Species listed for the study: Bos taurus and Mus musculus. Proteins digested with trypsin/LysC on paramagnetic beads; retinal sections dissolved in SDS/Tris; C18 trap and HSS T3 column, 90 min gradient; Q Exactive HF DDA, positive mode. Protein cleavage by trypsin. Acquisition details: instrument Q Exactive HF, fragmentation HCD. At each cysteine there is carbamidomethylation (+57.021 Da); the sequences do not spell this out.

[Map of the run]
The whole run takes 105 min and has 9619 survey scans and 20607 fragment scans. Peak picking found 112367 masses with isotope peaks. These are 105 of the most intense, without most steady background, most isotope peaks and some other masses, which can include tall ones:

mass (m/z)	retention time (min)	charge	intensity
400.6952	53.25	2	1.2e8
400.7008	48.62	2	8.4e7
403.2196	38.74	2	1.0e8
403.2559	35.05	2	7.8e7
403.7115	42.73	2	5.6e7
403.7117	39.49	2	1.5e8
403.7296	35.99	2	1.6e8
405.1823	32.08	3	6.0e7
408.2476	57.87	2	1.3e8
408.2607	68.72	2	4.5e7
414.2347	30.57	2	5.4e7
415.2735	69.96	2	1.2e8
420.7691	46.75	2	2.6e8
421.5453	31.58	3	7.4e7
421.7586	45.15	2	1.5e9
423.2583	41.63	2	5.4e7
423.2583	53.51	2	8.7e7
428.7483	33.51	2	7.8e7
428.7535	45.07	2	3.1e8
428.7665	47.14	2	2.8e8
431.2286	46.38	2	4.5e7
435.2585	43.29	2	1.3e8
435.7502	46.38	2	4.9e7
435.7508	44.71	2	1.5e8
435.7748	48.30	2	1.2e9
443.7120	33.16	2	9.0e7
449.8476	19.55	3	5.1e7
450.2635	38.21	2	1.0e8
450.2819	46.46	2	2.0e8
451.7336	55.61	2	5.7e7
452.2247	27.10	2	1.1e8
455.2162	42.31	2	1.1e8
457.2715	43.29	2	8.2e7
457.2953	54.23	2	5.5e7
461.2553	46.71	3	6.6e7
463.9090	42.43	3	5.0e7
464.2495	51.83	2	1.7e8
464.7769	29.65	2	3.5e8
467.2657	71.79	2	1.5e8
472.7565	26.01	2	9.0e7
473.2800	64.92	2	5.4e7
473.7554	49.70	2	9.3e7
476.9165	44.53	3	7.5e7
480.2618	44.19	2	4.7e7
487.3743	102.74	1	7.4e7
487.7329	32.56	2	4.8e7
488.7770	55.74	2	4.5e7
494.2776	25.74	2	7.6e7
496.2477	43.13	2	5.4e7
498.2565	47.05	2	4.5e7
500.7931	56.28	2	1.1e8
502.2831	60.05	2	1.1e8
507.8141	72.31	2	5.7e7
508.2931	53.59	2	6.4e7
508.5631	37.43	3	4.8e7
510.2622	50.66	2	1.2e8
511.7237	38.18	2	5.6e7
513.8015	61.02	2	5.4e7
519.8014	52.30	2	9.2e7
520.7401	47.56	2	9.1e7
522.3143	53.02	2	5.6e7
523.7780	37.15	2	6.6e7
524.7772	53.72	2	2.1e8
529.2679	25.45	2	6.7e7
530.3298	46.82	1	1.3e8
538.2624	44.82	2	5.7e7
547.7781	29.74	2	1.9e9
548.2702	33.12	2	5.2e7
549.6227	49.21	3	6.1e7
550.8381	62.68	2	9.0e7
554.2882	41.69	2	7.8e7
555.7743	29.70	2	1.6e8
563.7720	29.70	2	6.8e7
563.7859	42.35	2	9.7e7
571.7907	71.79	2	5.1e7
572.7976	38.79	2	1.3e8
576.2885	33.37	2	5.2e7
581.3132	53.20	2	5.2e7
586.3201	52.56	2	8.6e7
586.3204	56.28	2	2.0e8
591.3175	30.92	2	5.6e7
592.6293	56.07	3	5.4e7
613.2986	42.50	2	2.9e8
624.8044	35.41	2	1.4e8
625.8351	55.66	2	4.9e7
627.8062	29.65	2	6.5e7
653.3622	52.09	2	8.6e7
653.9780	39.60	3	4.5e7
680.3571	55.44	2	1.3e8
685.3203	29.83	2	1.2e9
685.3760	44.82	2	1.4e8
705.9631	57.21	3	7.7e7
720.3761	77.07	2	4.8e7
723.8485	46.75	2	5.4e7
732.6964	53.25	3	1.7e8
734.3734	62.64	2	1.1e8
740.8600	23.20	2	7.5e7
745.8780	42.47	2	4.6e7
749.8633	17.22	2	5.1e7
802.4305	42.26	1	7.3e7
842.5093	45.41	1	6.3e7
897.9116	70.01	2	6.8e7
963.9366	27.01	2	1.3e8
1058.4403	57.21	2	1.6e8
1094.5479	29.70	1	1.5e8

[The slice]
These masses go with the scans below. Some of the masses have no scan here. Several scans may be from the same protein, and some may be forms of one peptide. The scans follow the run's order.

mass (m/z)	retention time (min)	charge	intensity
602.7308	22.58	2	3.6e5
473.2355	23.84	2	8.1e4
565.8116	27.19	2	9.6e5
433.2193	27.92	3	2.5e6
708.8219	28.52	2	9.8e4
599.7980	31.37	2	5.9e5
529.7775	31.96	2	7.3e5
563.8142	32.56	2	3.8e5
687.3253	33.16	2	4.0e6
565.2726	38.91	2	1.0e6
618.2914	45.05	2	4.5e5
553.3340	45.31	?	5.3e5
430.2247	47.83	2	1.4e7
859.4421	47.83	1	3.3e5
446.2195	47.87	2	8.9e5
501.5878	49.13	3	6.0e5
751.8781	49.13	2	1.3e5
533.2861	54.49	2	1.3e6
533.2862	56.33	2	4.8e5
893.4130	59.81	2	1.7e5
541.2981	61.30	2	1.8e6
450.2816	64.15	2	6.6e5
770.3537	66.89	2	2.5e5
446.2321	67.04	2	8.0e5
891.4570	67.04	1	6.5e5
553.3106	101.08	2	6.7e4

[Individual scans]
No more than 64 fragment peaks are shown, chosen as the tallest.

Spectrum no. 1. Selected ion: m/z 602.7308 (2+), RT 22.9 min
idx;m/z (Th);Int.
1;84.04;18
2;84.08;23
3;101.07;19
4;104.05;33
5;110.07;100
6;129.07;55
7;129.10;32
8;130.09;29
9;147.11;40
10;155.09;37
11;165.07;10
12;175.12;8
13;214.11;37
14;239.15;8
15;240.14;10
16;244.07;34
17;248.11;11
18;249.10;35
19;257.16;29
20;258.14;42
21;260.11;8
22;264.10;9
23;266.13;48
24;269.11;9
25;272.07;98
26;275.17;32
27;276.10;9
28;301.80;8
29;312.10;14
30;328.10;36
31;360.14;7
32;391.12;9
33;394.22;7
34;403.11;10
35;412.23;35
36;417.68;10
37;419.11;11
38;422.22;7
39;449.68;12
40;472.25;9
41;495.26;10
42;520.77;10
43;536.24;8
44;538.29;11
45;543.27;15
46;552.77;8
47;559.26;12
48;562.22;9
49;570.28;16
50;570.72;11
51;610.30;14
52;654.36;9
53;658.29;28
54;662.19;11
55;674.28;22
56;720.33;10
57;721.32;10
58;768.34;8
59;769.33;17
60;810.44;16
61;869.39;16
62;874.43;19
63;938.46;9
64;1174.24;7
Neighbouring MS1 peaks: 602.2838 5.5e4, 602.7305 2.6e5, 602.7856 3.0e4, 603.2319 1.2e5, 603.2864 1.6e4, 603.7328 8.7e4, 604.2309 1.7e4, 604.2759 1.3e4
Interpretation: (pyro)-QCM(ox)QDMHQK (99%)
Protein: Phosducin (Pdc, Q9QW08)
Ion assignments: a1 = 84.04, imm. K-NH3 = 84.08, imm. Q = 101.07, imm. M = 104.05, imm. H = 110.07, y1-H2O = 129.10, y1-NH3 = 130.09, y1 = 147.11, a2 = 244.07, y2-H2O = 257.16, y2-NH3 = 258.14, int HQ = 266.13, int MH = 269.11, b2 = 272.07, y2 = 275.17, int M(ox)Q = 276.10, y3-H2O = 394.22, y3 = 412.23, b3 = 419.11, y4 = 543.27, y5 = 658.29, b5 = 662.19, y6-H2O = 768.34, y6-NH3 = 769.33, y7-CH4SO = 869.39

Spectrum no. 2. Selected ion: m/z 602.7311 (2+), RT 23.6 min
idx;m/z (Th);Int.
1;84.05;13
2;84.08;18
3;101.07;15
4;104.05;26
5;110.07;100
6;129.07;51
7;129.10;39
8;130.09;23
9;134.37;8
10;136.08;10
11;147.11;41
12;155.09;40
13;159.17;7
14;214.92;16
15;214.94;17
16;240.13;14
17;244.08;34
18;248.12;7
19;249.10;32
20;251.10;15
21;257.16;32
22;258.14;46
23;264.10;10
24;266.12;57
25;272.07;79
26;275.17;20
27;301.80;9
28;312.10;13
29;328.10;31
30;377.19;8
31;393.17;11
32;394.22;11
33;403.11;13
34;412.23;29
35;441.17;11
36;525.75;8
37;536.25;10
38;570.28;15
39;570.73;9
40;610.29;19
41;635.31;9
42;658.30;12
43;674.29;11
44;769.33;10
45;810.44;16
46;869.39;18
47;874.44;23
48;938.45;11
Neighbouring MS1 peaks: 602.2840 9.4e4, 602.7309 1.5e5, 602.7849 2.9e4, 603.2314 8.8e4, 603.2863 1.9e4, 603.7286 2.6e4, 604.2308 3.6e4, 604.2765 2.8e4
Same precursor as scan 1. Recurring here: scan 1's b2, y1, y2, y3 and y5.
Interpretation: (pyro)-QCM(ox)QDMHQK (80%); else (pyro)-QCMQDM(ox)HQK (15%)
Localization is not certain.
Protein: Phosducin (Pdc, Q9QW08)
Ion assignments, assuming the first: a1 = 84.05, imm. K-NH3 = 84.08, imm. Q = 101.07, imm. M = 104.05, imm. H = 110.07, y1-H2O = 129.10, y1-NH3 = 130.09, y1 = 147.11, a2 = 244.08, y2-H2O = 257.16, y2-NH3 = 258.14, int HQ = 266.12, b2 = 272.07, y2 = 275.17, y3-H2O = 394.22, y3 = 412.23, p-CH4SO^2+ = 570.73, y5 = 658.30, y6-NH3 = 769.33, y7-CH4SO = 869.39

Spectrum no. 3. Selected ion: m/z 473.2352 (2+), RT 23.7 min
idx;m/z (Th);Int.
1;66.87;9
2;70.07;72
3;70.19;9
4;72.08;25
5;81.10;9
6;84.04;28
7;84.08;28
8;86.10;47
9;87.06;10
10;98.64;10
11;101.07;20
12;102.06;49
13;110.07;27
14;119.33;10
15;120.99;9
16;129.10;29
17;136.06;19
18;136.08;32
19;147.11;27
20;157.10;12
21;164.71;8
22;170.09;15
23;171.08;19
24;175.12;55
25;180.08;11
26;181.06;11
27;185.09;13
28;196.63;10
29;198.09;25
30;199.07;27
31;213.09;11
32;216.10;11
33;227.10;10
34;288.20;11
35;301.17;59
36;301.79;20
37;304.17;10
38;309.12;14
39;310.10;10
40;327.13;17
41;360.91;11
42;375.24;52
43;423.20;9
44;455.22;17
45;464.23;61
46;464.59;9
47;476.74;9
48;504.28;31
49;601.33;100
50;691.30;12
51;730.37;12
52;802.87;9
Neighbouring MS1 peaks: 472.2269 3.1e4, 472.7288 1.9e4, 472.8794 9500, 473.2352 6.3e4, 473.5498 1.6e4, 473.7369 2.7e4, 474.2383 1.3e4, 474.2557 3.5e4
Interpretation: QSEPESIR (99%)
Protein: Clathrin light chain A (Clta, O08585)
Ion assignments: imm. P = 70.07, imm. E-H2O = 84.04, imm. L/I = 86.10, a1 = 101.07, imm. E = 102.06, y1 = 175.12, b2-H2O = 198.09, b2-NH3 = 199.07, b2 = 216.10, int EP = 227.10, y2 = 288.20, y5^2+ = 301.17, b3-H2O = 327.13, y3 = 375.24, p-H2O^2+ = 464.23, y4 = 504.28, y5 = 601.33, y6 = 730.37

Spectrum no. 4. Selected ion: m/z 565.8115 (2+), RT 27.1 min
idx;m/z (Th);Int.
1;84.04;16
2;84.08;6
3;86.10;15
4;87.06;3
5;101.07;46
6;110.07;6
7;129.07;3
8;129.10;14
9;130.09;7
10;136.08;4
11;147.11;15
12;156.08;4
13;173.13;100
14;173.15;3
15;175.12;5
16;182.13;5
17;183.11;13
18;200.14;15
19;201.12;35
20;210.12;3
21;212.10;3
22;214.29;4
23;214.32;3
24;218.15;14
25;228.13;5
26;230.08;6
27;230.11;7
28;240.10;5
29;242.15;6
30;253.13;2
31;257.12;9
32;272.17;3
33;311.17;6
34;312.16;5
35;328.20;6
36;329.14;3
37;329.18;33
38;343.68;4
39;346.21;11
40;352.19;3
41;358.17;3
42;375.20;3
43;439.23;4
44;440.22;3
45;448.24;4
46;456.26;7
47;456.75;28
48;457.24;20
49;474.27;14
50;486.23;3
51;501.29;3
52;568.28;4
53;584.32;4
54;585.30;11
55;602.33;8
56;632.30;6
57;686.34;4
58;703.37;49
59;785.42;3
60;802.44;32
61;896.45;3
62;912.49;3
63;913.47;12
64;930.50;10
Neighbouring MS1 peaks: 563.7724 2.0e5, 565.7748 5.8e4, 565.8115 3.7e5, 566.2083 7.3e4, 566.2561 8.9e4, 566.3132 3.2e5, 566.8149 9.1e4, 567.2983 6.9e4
Interpretation: EAKQQAKEAK (99%)
Protein: Leucine-rich repeat-containing protein 59 (Lrrc59, Q922Q8)
Ion assignments: imm. E-H2O = 84.04, imm. K-NH3 = 84.08, imm. Q = 101.07, y1-H2O = 129.10, y1-NH3 = 130.09, y1 = 147.11, y2-H2O = 200.14, y2-NH3 = 201.12, y2 = 218.15, b3-H2O = 311.17, b3-NH3 = 312.16, int AKQ = 328.20, b3 = 329.18, b4-H2O = 439.23, b4-NH3 = 440.22, b8-H2O^2+ = 448.24, b4 = 457.24, y9^2+ = 501.29, b5-NH3 = 568.28, b5 = 585.30, y7-NH3 = 785.42, y7 = 802.44, b8-NH3 = 896.45, b8 = 913.47

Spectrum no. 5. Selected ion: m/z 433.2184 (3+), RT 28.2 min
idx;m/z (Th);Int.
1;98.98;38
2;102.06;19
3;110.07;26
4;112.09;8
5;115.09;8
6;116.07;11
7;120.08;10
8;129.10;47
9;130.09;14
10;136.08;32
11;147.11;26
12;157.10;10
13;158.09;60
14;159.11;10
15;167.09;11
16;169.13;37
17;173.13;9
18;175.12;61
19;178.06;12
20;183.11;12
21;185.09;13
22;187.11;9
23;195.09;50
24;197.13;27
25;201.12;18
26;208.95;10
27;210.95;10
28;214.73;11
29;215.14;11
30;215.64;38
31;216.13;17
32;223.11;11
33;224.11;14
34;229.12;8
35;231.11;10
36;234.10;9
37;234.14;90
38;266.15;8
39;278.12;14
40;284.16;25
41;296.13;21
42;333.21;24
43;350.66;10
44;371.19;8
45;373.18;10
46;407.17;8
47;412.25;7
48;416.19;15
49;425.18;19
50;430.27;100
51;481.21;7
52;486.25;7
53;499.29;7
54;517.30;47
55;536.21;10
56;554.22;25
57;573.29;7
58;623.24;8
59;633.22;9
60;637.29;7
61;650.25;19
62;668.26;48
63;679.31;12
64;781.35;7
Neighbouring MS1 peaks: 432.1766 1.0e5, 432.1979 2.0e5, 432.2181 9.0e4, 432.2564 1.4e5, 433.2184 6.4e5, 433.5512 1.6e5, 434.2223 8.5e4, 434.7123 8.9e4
Interpretation: GHTEENLSPVSK (99%)
Protein: Soluble lamin-associated protein of 75 kDa (Fam169a, Q5XG69)
Ion assignments: imm. E = 102.06, imm. H = 110.07, y1-H2O = 129.10, y1-NH3 = 130.09, y1 = 147.11, int SP-CO = 157.10, int VS-CO = 159.11, a2 = 167.09, int PV-CO = 169.13, int LS-CO = 173.13, int LS-H2O = 183.11, int SP = 185.09, int VS = 187.11, b2 = 195.09, int PV = 197.13, int LS = 201.12, y4^2+ = 215.64, y2-H2O = 216.13, y2 = 234.14, int SPV-H2O = 266.15, b3-H2O = 278.12, int SPV = 284.16, b3 = 296.13, y3 = 333.21, int SPVS = 371.19, b4-H2O = 407.17, y4-H2O = 412.25, b4 = 425.18, y4 = 430.27, y5-H2O = 499.29, y5 = 517.30, b5-H2O = 536.21, b5 = 554.22, b6-H2O = 650.25, b6 = 668.26, b7 = 781.35

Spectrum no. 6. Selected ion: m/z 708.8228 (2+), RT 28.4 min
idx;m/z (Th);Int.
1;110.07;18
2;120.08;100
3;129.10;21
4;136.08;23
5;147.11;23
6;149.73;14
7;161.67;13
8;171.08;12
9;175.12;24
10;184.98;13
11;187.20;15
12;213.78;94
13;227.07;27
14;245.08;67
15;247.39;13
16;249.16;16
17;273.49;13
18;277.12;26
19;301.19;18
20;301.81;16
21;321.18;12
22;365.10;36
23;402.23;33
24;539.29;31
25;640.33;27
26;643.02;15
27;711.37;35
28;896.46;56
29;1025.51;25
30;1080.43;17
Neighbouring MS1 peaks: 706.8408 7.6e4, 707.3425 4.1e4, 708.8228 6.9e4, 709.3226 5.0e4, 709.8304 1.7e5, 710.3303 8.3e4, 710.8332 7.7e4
Interpretation: EDFEGQATHTGPK (99%)
Protein: Phosducin (Pdc, Q9QW08)
Ion assignments: imm. H = 110.07, imm. F = 120.08, y1-H2O = 129.10, y1 = 147.11, b2-H2O = 227.07, b2 = 245.08, int FE = 277.12, y3 = 301.19, y4 = 402.23, y5 = 539.29, y6 = 640.33, y7 = 711.37, y9 = 896.46, y10 = 1025.51

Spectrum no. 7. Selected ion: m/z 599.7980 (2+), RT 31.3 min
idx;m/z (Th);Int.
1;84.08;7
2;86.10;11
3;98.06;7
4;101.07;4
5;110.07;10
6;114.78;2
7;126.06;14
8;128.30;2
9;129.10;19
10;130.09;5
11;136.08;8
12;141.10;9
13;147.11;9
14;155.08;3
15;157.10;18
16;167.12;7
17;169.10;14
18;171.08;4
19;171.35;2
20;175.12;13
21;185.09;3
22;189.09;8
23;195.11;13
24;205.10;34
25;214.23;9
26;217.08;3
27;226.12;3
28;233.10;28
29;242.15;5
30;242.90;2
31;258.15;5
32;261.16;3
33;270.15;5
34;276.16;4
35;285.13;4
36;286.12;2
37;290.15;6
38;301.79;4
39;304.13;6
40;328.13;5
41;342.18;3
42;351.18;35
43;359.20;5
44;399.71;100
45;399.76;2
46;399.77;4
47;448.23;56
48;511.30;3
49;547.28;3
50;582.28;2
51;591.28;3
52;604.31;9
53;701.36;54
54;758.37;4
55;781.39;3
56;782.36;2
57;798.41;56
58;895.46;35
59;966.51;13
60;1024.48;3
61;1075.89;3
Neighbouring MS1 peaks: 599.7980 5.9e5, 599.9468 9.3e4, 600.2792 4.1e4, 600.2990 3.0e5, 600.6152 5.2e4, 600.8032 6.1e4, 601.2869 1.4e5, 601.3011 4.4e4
Interpretation: TMAPPPGSTPSR (99%)
Protein: RNA-binding protein Musashi homolog 1 (Msi1, Q61474)
Ion assignments: int AP-CO = 141.10, int PG = 155.08, int PS-CO = 157.10, int PP-CO = 167.12, int AP = 169.10, int ST-H2O = 171.08, y1 = 175.12, int PS = 185.09, int ST = 189.09, int PP = 195.11, a2 = 205.10, b2 = 233.10, b3-H2O = 286.12, b3 = 304.13, y3-NH3 = 342.18, y7^2+ = 351.18, y3 = 359.20, y8^2+ = 399.71, y9^2+ = 448.23, y5 = 547.28, p-NH3^2+ = 591.28, y6 = 604.31, y7 = 701.36, y8-NH3 = 781.39, y8 = 798.41, y9 = 895.46, y10 = 966.51, b11 = 1024.48

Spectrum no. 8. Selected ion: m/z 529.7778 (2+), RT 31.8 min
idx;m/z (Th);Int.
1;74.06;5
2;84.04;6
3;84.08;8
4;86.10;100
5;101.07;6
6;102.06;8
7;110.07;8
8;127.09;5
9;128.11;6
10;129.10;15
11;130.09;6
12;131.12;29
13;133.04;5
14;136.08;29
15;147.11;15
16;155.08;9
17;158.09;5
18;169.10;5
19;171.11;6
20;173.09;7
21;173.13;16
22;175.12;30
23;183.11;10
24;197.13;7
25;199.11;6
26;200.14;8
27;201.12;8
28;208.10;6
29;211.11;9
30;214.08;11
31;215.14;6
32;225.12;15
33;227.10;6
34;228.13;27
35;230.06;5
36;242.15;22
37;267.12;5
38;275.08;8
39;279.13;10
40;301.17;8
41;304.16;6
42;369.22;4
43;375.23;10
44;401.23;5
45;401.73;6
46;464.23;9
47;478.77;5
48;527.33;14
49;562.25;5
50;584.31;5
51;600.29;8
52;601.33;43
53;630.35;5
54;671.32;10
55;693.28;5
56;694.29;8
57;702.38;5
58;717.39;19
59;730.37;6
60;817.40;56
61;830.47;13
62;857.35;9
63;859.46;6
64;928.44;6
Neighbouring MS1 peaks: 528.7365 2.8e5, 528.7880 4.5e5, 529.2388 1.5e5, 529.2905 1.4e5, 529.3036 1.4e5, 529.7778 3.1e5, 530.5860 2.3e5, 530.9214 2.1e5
Against scan 3, this peptide measures about 113.09 Da heavier. The peaks in common include scan 3's y1, y3, y5, y5^2+ and y6.
Interpretation: LQSEPESIR (99%)
Protein: Clathrin light chain A (Clta, O08585)
Ion assignments: imm. E-H2O = 84.04, imm. L/I = 86.10, imm. Q = 101.07, imm. E = 102.06, y1-NH3 = 158.09, int SI-CO = 173.13, y1 = 175.12, int SI-H2O = 183.11, int EP-CO = 199.11, int SI = 201.12, b2-NH3 = 225.12, int EP = 227.10, b2 = 242.15, y5^2+ = 301.17, y3 = 375.23, y8-H2O^2+ = 464.23, y5-NH3 = 584.31, y5 = 601.33, y6 = 730.37, y7 = 817.40, y8-NH3 = 928.44

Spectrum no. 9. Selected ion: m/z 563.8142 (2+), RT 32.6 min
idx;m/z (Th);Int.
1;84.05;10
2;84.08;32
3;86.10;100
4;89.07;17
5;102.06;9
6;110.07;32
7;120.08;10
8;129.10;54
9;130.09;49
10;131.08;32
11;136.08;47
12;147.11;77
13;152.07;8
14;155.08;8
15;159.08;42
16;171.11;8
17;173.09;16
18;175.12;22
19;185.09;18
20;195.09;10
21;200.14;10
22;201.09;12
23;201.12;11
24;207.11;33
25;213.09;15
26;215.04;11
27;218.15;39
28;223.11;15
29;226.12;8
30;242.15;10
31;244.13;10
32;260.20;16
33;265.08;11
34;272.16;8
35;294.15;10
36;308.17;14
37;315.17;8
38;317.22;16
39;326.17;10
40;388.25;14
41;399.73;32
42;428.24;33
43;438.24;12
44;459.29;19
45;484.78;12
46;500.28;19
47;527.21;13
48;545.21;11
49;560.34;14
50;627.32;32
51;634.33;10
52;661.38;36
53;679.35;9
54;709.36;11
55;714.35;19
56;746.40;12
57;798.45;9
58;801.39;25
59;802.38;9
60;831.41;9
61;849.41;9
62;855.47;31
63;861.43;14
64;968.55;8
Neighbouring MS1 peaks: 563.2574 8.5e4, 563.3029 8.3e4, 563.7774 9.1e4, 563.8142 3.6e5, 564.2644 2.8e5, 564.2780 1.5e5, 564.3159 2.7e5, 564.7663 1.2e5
Interpretation: SALGHVNSTIK (99%)
Protein: Reticulon-4 (Rtn4, Q99P72)
Ion assignments: imm. K-NH3 = 84.08, imm. L/I = 86.10, imm. H = 110.07, y1-H2O = 129.10, y1-NH3 = 130.09, a2 = 131.08, y1 = 147.11, b2 = 159.08, int LG = 171.11, int GH = 195.09, int ALG = 242.15, y2 = 260.20, b3 = 272.16, int GHV = 294.15, y7^2+ = 399.73, y8^2+ = 428.24, y9^2+ = 484.78, y6 = 661.38, b7 = 679.35, y7 = 798.45, b9-H2O = 849.41, y8 = 855.47, y9 = 968.55

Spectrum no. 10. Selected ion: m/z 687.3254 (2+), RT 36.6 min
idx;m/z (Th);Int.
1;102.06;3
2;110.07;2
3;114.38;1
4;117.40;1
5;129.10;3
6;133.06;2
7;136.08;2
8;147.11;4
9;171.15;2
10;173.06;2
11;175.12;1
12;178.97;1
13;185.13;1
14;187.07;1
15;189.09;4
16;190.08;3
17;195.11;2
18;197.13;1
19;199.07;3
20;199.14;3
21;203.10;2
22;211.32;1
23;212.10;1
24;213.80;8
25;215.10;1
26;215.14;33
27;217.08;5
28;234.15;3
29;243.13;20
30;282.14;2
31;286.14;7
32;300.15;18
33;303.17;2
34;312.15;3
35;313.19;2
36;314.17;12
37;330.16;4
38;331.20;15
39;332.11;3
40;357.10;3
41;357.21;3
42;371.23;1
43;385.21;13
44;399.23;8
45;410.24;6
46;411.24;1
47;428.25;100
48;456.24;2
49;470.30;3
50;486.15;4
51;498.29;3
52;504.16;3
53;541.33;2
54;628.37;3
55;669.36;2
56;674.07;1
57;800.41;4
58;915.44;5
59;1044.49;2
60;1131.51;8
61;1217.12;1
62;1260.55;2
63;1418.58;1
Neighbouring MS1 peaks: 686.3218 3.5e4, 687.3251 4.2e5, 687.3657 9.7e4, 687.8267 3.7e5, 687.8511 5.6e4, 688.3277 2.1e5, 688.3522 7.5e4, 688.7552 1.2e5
Interpretation: LESEDGDSIPPSK (99%)
Protein: Phosducin (Pdc, Q9QW08)
Ion assignments: imm. E = 102.06, y1-H2O = 129.10, y1 = 147.11, int DG = 173.06, int ES-CO = 189.09, int PP = 195.11, int ES-H2O = 199.07, a2 = 215.14, int ES = 217.08, y2 = 234.15, b2 = 243.13, int PPS = 282.14, b3-H2O = 312.15, y3-H2O = 313.19, y3-NH3 = 314.17, b3 = 330.16, y3 = 331.20, int SED = 332.11, y4-H2O = 410.24, y4 = 428.25, y5 = 541.33, y6 = 628.37, y8 = 800.41, y9 = 915.44, y10 = 1044.49, y11 = 1131.51, y12 = 1260.55

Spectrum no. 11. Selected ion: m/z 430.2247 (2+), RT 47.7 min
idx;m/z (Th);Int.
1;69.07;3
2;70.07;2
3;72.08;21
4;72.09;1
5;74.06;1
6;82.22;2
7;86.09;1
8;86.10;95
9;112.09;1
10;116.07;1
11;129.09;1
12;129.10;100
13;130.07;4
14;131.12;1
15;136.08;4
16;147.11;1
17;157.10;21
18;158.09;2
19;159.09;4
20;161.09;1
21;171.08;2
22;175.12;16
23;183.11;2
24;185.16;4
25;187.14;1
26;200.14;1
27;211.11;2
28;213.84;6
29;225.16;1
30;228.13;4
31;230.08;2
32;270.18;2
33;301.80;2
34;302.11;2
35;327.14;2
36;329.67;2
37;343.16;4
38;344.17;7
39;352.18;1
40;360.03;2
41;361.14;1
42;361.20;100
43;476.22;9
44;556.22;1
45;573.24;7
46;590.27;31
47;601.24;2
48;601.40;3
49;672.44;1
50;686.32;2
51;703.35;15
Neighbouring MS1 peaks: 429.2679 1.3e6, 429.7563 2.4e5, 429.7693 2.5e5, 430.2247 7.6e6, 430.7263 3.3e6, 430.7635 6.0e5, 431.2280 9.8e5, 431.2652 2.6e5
Interpretation: GVINDWR (99%)
Protein: Phosducin (Pdc, Q9QW08) (or a close relative)
Ion assignments: imm. V = 72.08, imm. L/I = 86.10, imm. R-NH3 = 112.09, a2 = 129.10, b2 = 157.10, y1-NH3 = 158.09, imm. W = 159.09, y1 = 175.12, int IN-CO = 200.14, int IN = 228.13, int ND = 230.08, b3 = 270.18, int DW = 302.11, int IND = 343.16, y2-NH3 = 344.17, y5^2+ = 352.18, y2 = 361.20, y3 = 476.22, y4-NH3 = 573.24, y4 = 590.27, y5-NH3 = 686.32, y5 = 703.35

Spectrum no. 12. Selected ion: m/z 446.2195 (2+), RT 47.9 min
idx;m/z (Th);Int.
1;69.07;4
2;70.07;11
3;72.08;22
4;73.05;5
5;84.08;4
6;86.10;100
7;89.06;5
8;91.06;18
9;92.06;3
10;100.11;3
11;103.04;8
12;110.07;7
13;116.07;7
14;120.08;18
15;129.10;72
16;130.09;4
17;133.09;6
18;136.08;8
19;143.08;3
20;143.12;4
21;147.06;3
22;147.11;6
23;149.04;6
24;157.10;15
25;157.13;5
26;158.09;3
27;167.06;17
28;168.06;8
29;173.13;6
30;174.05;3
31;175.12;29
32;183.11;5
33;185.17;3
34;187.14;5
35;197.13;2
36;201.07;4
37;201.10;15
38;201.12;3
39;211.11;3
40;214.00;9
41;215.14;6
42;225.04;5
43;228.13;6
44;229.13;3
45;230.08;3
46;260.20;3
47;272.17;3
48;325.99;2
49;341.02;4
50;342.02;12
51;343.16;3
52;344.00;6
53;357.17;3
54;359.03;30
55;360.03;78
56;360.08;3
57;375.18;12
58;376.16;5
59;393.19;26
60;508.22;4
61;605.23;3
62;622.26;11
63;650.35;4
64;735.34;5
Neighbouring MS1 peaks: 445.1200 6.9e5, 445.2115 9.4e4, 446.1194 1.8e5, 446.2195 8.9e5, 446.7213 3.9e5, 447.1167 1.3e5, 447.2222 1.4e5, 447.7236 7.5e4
Compared with scan 11, this peptide measures about 31.99 Da heavier. The peaks in common include scan 11's b2 and y1. Shifted by that mass: that scan's y2 to 393.19, y3 to 508.22, y4 to 622.26, y5 to 735.34.
Interpretation: GVINDW(diox)R (90%)
Protein: Phosducin (Pdc, Q9QW08) (or a close relative)
Ion assignments: imm. V = 72.08, imm. L/I = 86.10, a2 = 129.10, b2 = 157.10, y1-NH3 = 158.09, y1 = 175.12, int IN = 228.13, int ND = 230.08, int IND = 343.16, y2-H2O = 375.18, y2-NH3 = 376.16, y2 = 393.19, y3 = 508.22, y4-NH3 = 605.23, y4 = 622.26, y5 = 735.34

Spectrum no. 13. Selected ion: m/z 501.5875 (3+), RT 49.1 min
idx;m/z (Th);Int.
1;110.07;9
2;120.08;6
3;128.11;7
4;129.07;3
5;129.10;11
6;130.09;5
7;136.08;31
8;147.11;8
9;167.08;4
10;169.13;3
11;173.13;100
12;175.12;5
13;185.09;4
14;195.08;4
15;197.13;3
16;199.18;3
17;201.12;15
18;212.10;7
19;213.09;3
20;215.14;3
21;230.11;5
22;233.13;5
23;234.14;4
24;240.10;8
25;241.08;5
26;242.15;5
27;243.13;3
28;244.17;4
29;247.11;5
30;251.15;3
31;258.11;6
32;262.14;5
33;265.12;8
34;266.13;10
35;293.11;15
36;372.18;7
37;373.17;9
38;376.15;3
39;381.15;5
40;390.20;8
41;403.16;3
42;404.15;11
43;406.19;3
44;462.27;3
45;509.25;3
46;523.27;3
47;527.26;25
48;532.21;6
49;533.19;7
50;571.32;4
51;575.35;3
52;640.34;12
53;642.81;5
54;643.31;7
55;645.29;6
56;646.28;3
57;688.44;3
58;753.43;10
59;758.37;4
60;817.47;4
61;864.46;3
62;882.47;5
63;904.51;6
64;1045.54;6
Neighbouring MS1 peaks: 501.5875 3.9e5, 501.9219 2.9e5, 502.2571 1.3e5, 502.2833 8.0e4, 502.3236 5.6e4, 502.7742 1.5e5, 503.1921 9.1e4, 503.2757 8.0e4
Interpretation: SIQEYELIHQDK (99%)
Protein: Phosducin (Pdc, Q9QW08)
Ion assignments: imm. H = 110.07, y1-H2O = 129.10, y1-NH3 = 130.09, imm. Y = 136.08, y1 = 147.11, a2 = 173.13, b2 = 201.12, int EL-CO = 215.14, int QE-CO = 230.11, int QE-H2O = 240.10, int IQ = 242.15, int EL = 243.13, int IH = 251.15, int QE = 258.11, y2 = 262.14, int EY-CO = 265.12, int HQ = 266.13, int EY = 293.11, y3-H2O = 372.18, y3-NH3 = 373.17, int HQD = 381.15, y3 = 390.20, int YEL = 406.19, y4-H2O = 509.25, y8^2+ = 523.27, y4 = 527.26, y5 = 640.34, y10-H2O^2+ = 642.81, y10-NH3^2+ = 643.31, y6 = 753.43, y7-H2O = 864.46, y7 = 882.47, y8 = 1045.54

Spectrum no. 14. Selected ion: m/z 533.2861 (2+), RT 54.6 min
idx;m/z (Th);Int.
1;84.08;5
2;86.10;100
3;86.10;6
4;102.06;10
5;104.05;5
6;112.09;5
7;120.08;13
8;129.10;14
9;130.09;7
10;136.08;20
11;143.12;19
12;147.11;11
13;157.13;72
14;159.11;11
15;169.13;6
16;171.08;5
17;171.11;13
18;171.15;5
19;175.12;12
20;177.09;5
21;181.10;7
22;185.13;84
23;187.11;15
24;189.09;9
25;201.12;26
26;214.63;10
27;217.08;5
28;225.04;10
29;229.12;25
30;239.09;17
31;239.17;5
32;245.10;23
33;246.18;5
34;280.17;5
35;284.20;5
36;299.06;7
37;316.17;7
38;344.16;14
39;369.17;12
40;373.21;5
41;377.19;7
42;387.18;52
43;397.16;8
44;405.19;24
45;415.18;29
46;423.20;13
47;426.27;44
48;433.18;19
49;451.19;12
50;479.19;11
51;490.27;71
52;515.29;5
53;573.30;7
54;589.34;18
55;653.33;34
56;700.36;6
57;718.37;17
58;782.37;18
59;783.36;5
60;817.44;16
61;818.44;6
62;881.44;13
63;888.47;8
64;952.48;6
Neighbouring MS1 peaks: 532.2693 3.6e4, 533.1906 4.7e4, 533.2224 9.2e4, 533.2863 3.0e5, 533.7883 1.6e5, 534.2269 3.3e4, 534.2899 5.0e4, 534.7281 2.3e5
Interpretation: LAVEYPM(ox)VK (95%); else LAVEYP(ox)MVK (5%)
Localization is not certain.
Protein: Phosducin (Pdc, Q9QW08)
Ion assignments, assuming the first: imm. K-NH3 = 84.08, imm. L/I = 86.10, imm. E = 102.06, imm. M = 104.05, y1-H2O = 129.10, y1-NH3 = 130.09, imm. Y = 136.08, int AV-CO = 143.12, y1 = 147.11, a2 = 157.13, int AV = 171.11, b2 = 185.13, int VE-CO = 201.12, int VE = 229.12, int PM(ox) = 245.10, y2 = 246.18, b3 = 284.20, int PM(ox)V = 344.16, y4-CH4SO = 426.27, y4 = 490.27, y5-CH4SO = 589.34, y5 = 653.33, y6-CH4SO = 718.37, y6 = 782.37, y7-CH4SO = 817.44, y7 = 881.44, y8 = 952.48

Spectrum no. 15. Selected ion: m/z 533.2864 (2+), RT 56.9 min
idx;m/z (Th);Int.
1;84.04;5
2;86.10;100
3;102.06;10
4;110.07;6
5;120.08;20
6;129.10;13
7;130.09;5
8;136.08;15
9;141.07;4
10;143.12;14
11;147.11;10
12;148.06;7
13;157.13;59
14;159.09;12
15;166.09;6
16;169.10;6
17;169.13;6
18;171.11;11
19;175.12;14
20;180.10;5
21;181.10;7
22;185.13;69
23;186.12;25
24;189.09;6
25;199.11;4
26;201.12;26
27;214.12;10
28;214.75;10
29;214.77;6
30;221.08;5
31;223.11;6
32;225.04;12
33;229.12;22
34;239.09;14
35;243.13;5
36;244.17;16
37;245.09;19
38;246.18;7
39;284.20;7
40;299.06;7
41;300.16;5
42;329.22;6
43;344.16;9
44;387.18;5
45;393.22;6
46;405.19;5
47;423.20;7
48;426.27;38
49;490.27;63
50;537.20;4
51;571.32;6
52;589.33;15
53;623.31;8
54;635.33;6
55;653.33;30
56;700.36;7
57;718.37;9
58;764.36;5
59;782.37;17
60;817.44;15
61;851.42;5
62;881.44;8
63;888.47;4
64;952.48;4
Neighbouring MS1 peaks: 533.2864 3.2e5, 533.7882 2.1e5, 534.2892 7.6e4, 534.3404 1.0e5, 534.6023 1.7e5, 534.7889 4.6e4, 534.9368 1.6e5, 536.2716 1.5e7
Same precursor as scan 14, but 2 min later. Recurring here: scan 14's b3, y1, y2, y4, y5, y6, y7 and y8.
Interpretation: LAVEYPM(ox)VK (98%)
Protein: Phosducin (Pdc, Q9QW08)
Ion assignments: imm. E-H2O = 84.04, imm. L/I = 86.10, imm. E = 102.06, y1-H2O = 129.10, y1-NH3 = 130.09, imm. Y = 136.08, int AV-CO = 143.12, y1 = 147.11, a2 = 157.13, int AV = 171.11, b2 = 185.13, int VE-CO = 201.12, int VE = 229.12, int PM(ox) = 245.09, y2 = 246.18, b3 = 284.20, int AVE = 300.16, y3-CH4SO = 329.22, int PM(ox)V = 344.16, y3 = 393.22, y4-CH4SO = 426.27, y4 = 490.27, int EYPM(ox) = 537.20, y5-CH4SO = 589.33, y5 = 653.33, y6-CH4SO = 718.37, y6-H2O = 764.36, y6 = 782.37, y7-CH4SO = 817.44, y7 = 881.44, y8-CH4SO = 888.47, y8 = 952.48

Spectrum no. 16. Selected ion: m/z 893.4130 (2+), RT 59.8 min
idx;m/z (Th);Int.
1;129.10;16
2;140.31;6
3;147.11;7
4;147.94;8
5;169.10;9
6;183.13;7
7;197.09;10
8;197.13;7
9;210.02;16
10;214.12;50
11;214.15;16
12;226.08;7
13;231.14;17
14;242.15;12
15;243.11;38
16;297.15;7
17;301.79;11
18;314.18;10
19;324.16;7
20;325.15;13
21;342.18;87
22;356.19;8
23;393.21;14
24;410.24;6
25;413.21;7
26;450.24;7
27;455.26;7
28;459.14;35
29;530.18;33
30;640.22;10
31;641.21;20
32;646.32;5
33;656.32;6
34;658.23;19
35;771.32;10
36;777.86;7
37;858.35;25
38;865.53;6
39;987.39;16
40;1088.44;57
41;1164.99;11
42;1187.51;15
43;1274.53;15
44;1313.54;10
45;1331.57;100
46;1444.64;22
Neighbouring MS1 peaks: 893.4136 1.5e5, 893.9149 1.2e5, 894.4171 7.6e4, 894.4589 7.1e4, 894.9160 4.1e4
Interpretation: no peptide assigned

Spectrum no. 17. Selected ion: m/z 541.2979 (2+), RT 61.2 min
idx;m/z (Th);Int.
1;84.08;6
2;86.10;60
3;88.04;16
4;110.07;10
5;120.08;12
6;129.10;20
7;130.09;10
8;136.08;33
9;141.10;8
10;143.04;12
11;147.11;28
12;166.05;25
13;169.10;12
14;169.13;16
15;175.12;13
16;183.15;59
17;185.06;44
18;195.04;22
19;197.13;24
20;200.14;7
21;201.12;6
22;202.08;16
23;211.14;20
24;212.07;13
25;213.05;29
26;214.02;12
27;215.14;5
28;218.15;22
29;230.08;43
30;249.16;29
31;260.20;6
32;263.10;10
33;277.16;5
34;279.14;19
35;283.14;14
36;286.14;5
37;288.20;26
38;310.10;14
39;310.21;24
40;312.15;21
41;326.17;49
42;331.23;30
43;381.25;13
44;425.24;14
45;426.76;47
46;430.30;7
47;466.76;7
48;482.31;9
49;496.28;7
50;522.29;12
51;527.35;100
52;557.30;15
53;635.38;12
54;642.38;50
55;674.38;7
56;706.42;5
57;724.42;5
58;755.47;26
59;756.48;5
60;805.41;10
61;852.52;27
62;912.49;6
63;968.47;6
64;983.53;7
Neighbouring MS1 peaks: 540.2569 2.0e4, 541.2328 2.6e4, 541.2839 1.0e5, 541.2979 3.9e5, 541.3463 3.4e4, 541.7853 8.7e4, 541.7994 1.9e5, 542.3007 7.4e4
Interpretation: DNPLDPVLAK (99%)
Protein: Leucine-rich repeat-containing protein 59 (Lrrc59, Q922Q8)
Ion assignments: imm. K-NH3 = 84.08, imm. L/I = 86.10, a1 = 88.04, y1-H2O = 129.10, y1-NH3 = 130.09, y1 = 147.11, int PV-CO = 169.13, int PL-CO = 183.15, int PV = 197.13, y2-H2O = 200.14, y2-NH3 = 201.12, a2 = 202.08, int PL = 211.14, b2-H2O = 212.07, b2-NH3 = 213.05, y2 = 218.15, b2 = 230.08, b3-NH3 = 310.10, int PVL = 310.21, int DPV = 312.15, int PLD = 326.17, y3 = 331.23, int PVLA = 381.25, int LDPV = 425.24, y8^2+ = 426.76, y4 = 430.30, int PLDPV = 522.29, y5 = 527.35, y6 = 642.38, y7 = 755.47, y8 = 852.52

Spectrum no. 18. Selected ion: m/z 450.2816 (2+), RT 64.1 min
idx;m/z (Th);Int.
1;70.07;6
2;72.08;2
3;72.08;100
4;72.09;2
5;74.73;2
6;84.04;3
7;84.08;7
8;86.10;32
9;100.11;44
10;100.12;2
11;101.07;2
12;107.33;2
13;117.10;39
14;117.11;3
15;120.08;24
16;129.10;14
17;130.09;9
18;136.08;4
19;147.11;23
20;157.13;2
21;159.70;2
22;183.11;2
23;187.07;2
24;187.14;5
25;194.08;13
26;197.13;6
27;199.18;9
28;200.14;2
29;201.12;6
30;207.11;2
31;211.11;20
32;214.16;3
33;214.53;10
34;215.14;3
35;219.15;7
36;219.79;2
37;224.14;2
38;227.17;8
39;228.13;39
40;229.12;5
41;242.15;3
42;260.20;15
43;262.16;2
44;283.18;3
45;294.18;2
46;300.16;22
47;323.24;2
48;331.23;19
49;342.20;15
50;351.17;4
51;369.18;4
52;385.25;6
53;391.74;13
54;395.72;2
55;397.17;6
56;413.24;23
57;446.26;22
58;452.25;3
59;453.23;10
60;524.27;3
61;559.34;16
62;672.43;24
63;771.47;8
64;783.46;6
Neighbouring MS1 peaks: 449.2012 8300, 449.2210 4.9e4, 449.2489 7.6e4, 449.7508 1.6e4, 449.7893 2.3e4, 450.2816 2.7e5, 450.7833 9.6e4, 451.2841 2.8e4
Interpretation: VQLIDALK (99%)
Protein: BBSome complex member BBS7 (Bbs7, Q8K2G4)
Ion assignments: imm. V = 72.08, imm. Q-NH3 = 84.04, imm. K-NH3 = 84.08, imm. L/I = 86.10, imm. Q = 101.07, y1-H2O = 129.10, y1-NH3 = 130.09, y1 = 147.11, int DA = 187.07, int LI-CO = 199.18, a2 = 200.14, int ID-CO = 201.12, b2-NH3 = 211.11, int QL-CO = 214.16, int LI = 227.17, b2 = 228.13, int ID = 229.12, int QL = 242.15, y2 = 260.20, int IDA = 300.16, y3 = 331.23, int LID = 342.20, y7-H2O^2+ = 391.74, int LIDA = 413.24, y4 = 446.26, y5 = 559.34, y6 = 672.43, y7-NH3 = 783.46

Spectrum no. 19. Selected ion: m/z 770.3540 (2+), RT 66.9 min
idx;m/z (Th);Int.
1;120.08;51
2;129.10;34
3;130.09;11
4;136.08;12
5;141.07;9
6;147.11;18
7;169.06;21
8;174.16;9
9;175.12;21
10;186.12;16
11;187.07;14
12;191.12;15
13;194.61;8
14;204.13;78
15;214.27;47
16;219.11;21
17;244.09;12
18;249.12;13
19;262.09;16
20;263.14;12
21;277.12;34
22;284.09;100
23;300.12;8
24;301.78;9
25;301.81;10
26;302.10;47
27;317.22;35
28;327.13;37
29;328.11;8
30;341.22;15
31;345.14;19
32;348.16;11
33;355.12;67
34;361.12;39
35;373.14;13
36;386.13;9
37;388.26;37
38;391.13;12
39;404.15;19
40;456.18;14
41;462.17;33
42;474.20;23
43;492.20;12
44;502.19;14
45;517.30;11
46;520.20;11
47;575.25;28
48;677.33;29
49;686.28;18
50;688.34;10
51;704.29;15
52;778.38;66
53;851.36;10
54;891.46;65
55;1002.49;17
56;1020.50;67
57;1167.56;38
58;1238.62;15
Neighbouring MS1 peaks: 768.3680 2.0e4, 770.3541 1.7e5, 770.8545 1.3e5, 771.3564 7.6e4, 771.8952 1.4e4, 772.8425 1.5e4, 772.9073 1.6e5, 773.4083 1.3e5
Interpretation: EGDAFELTCEAIGK (99%)
Protein: Cell adhesion molecule 1 (Cadm1, Q8R5M8)
Ion assignments: imm. F = 120.08, y1-H2O = 129.10, y1-NH3 = 130.09, y1 = 147.11, b2-H2O = 169.06, y2-H2O = 186.12, b2 = 187.07, int AF-CO = 191.12, y2 = 204.13, int AF = 219.11, int GDA = 244.09, int FE-CO = 249.12, int TC = 262.09, int FE = 277.12, b3-H2O = 284.09, b3 = 302.10, y3 = 317.22, a4 = 345.14, int AFE = 348.16, b4-H2O = 355.12, int CEA = 361.12, b4 = 373.14, y4 = 388.26, int TCE = 391.13, int TCEA = 462.17, int CEAI = 474.20, b5-H2O = 502.19, y5 = 517.30, b5 = 520.20, y6 = 677.33, y7 = 778.38, y8 = 891.46, y9-H2O = 1002.49, y9 = 1020.50, y10 = 1167.56, y11 = 1238.62

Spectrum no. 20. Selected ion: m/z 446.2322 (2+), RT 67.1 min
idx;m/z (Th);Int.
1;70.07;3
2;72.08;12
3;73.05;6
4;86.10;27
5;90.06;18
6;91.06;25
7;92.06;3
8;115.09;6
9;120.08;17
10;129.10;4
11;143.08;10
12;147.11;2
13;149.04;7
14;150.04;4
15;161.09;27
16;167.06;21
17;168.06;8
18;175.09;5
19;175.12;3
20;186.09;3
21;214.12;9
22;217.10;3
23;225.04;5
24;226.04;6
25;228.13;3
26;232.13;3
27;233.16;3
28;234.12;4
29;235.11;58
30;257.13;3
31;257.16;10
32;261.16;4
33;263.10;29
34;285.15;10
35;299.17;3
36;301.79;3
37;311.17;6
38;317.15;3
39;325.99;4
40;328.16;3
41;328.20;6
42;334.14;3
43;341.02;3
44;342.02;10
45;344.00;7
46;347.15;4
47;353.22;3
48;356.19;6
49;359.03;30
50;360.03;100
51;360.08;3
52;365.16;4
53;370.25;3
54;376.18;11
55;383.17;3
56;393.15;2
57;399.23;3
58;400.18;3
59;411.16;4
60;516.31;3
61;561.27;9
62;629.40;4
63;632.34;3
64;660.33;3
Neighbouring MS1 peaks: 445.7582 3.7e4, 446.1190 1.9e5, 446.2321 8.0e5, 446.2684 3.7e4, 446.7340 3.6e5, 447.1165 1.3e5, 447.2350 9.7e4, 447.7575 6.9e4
Interpretation: DFLAGGVAAA (99%)
Protein: ADP/ATP translocase 2 (Slc25a5, P51881) (or a close relative)
Ion assignments: imm. V = 72.08, imm. L/I = 86.10, y1 = 90.06, imm. F = 120.08, y2-H2O = 143.08, y2 = 161.09, int AGG = 186.09, y3-H2O = 214.12, int GVA = 228.13, y3 = 232.13, a2 = 235.11, b2 = 263.10, int AGGV = 285.15, int LAGG = 299.17, b3 = 376.18, b6 = 561.27, a7 = 632.34, b7 = 660.33

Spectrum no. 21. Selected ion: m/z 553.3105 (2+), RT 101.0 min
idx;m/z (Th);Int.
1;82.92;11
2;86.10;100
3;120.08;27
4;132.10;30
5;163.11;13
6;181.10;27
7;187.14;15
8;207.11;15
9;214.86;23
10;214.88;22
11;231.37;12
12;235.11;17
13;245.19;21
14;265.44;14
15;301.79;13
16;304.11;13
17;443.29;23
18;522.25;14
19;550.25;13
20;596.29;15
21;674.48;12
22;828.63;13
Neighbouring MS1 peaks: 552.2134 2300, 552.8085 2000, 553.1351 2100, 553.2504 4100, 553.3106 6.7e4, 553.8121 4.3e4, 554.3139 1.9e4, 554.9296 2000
Interpretation: FSTDVLPTLL (99%)
Protein: Phosducin (Pdc, Q9QW08)
Ion assignments: imm. L/I = 86.10, imm. F = 120.08, y1 = 132.10, a2 = 207.11, b2 = 235.11, y2 = 245.19, int STD = 304.11, y4 = 443.29, b5 = 550.25

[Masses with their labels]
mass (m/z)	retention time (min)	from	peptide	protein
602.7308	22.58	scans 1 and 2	(pyro)-QCM(ox)QDMHQK	Pdc
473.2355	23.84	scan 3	QSEPESIR	Clta
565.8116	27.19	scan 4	EAKQQAKEAK	Lrrc59
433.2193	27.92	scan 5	GHTEENLSPVSK	Fam169a
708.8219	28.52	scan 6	EDFEGQATHTGPK	Pdc
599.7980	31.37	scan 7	TMAPPPGSTPSR	Msi1
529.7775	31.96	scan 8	LQSEPESIR	Clta
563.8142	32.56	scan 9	SALGHVNSTIK	Rtn4
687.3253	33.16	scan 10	LESEDGDSIPPSK	Pdc
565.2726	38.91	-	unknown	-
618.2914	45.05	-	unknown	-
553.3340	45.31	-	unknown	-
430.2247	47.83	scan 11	GVINDWR	Pdc (or a close relative)
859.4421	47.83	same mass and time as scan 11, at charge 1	GVINDWR	Pdc (or a close relative)
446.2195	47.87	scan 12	GVINDW(diox)R	Pdc (or a close relative)
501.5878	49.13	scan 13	SIQEYELIHQDK	Pdc
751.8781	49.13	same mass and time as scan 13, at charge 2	SIQEYELIHQDK	Pdc
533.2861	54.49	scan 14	LAVEYPM(ox)VK (site uncertain)	Pdc
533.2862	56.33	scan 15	LAVEYPM(ox)VK	Pdc
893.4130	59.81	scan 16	unknown	-
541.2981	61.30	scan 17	DNPLDPVLAK	Lrrc59
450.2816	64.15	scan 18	VQLIDALK	Bbs7
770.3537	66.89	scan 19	EGDAFELTCEAIGK	Cadm1
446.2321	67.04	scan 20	DFLAGGVAAA	Slc25a5 (or a close relative)
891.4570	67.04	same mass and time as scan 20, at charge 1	DFLAGGVAAA	Slc25a5 (or a close relative)
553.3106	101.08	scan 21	FSTDVLPTLL	Pdc

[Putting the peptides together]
- Scans 1, 2, 6, 10, 11, 12, 13, 14, 15 and 21: 7 peptides of Phosducin (Pdc, Q9QW08). These scans cover residues 11-30, 34-46, 71-82, 94-102, 156-164 and 179-188 of its 244 residues. 1 of the peptides could also come from a close relative.
- Scans 3 and 8: 2 peptides of Clathrin light chain A (Clta, O08585). These scans cover residues 102-110 of its 235 residues.
- Scans 4 and 17: 2 peptides of Leucine-rich repeat-containing protein 59 (Lrrc59, Q922Q8). These scans cover residues 117-126 and 174-183 of its 307 residues.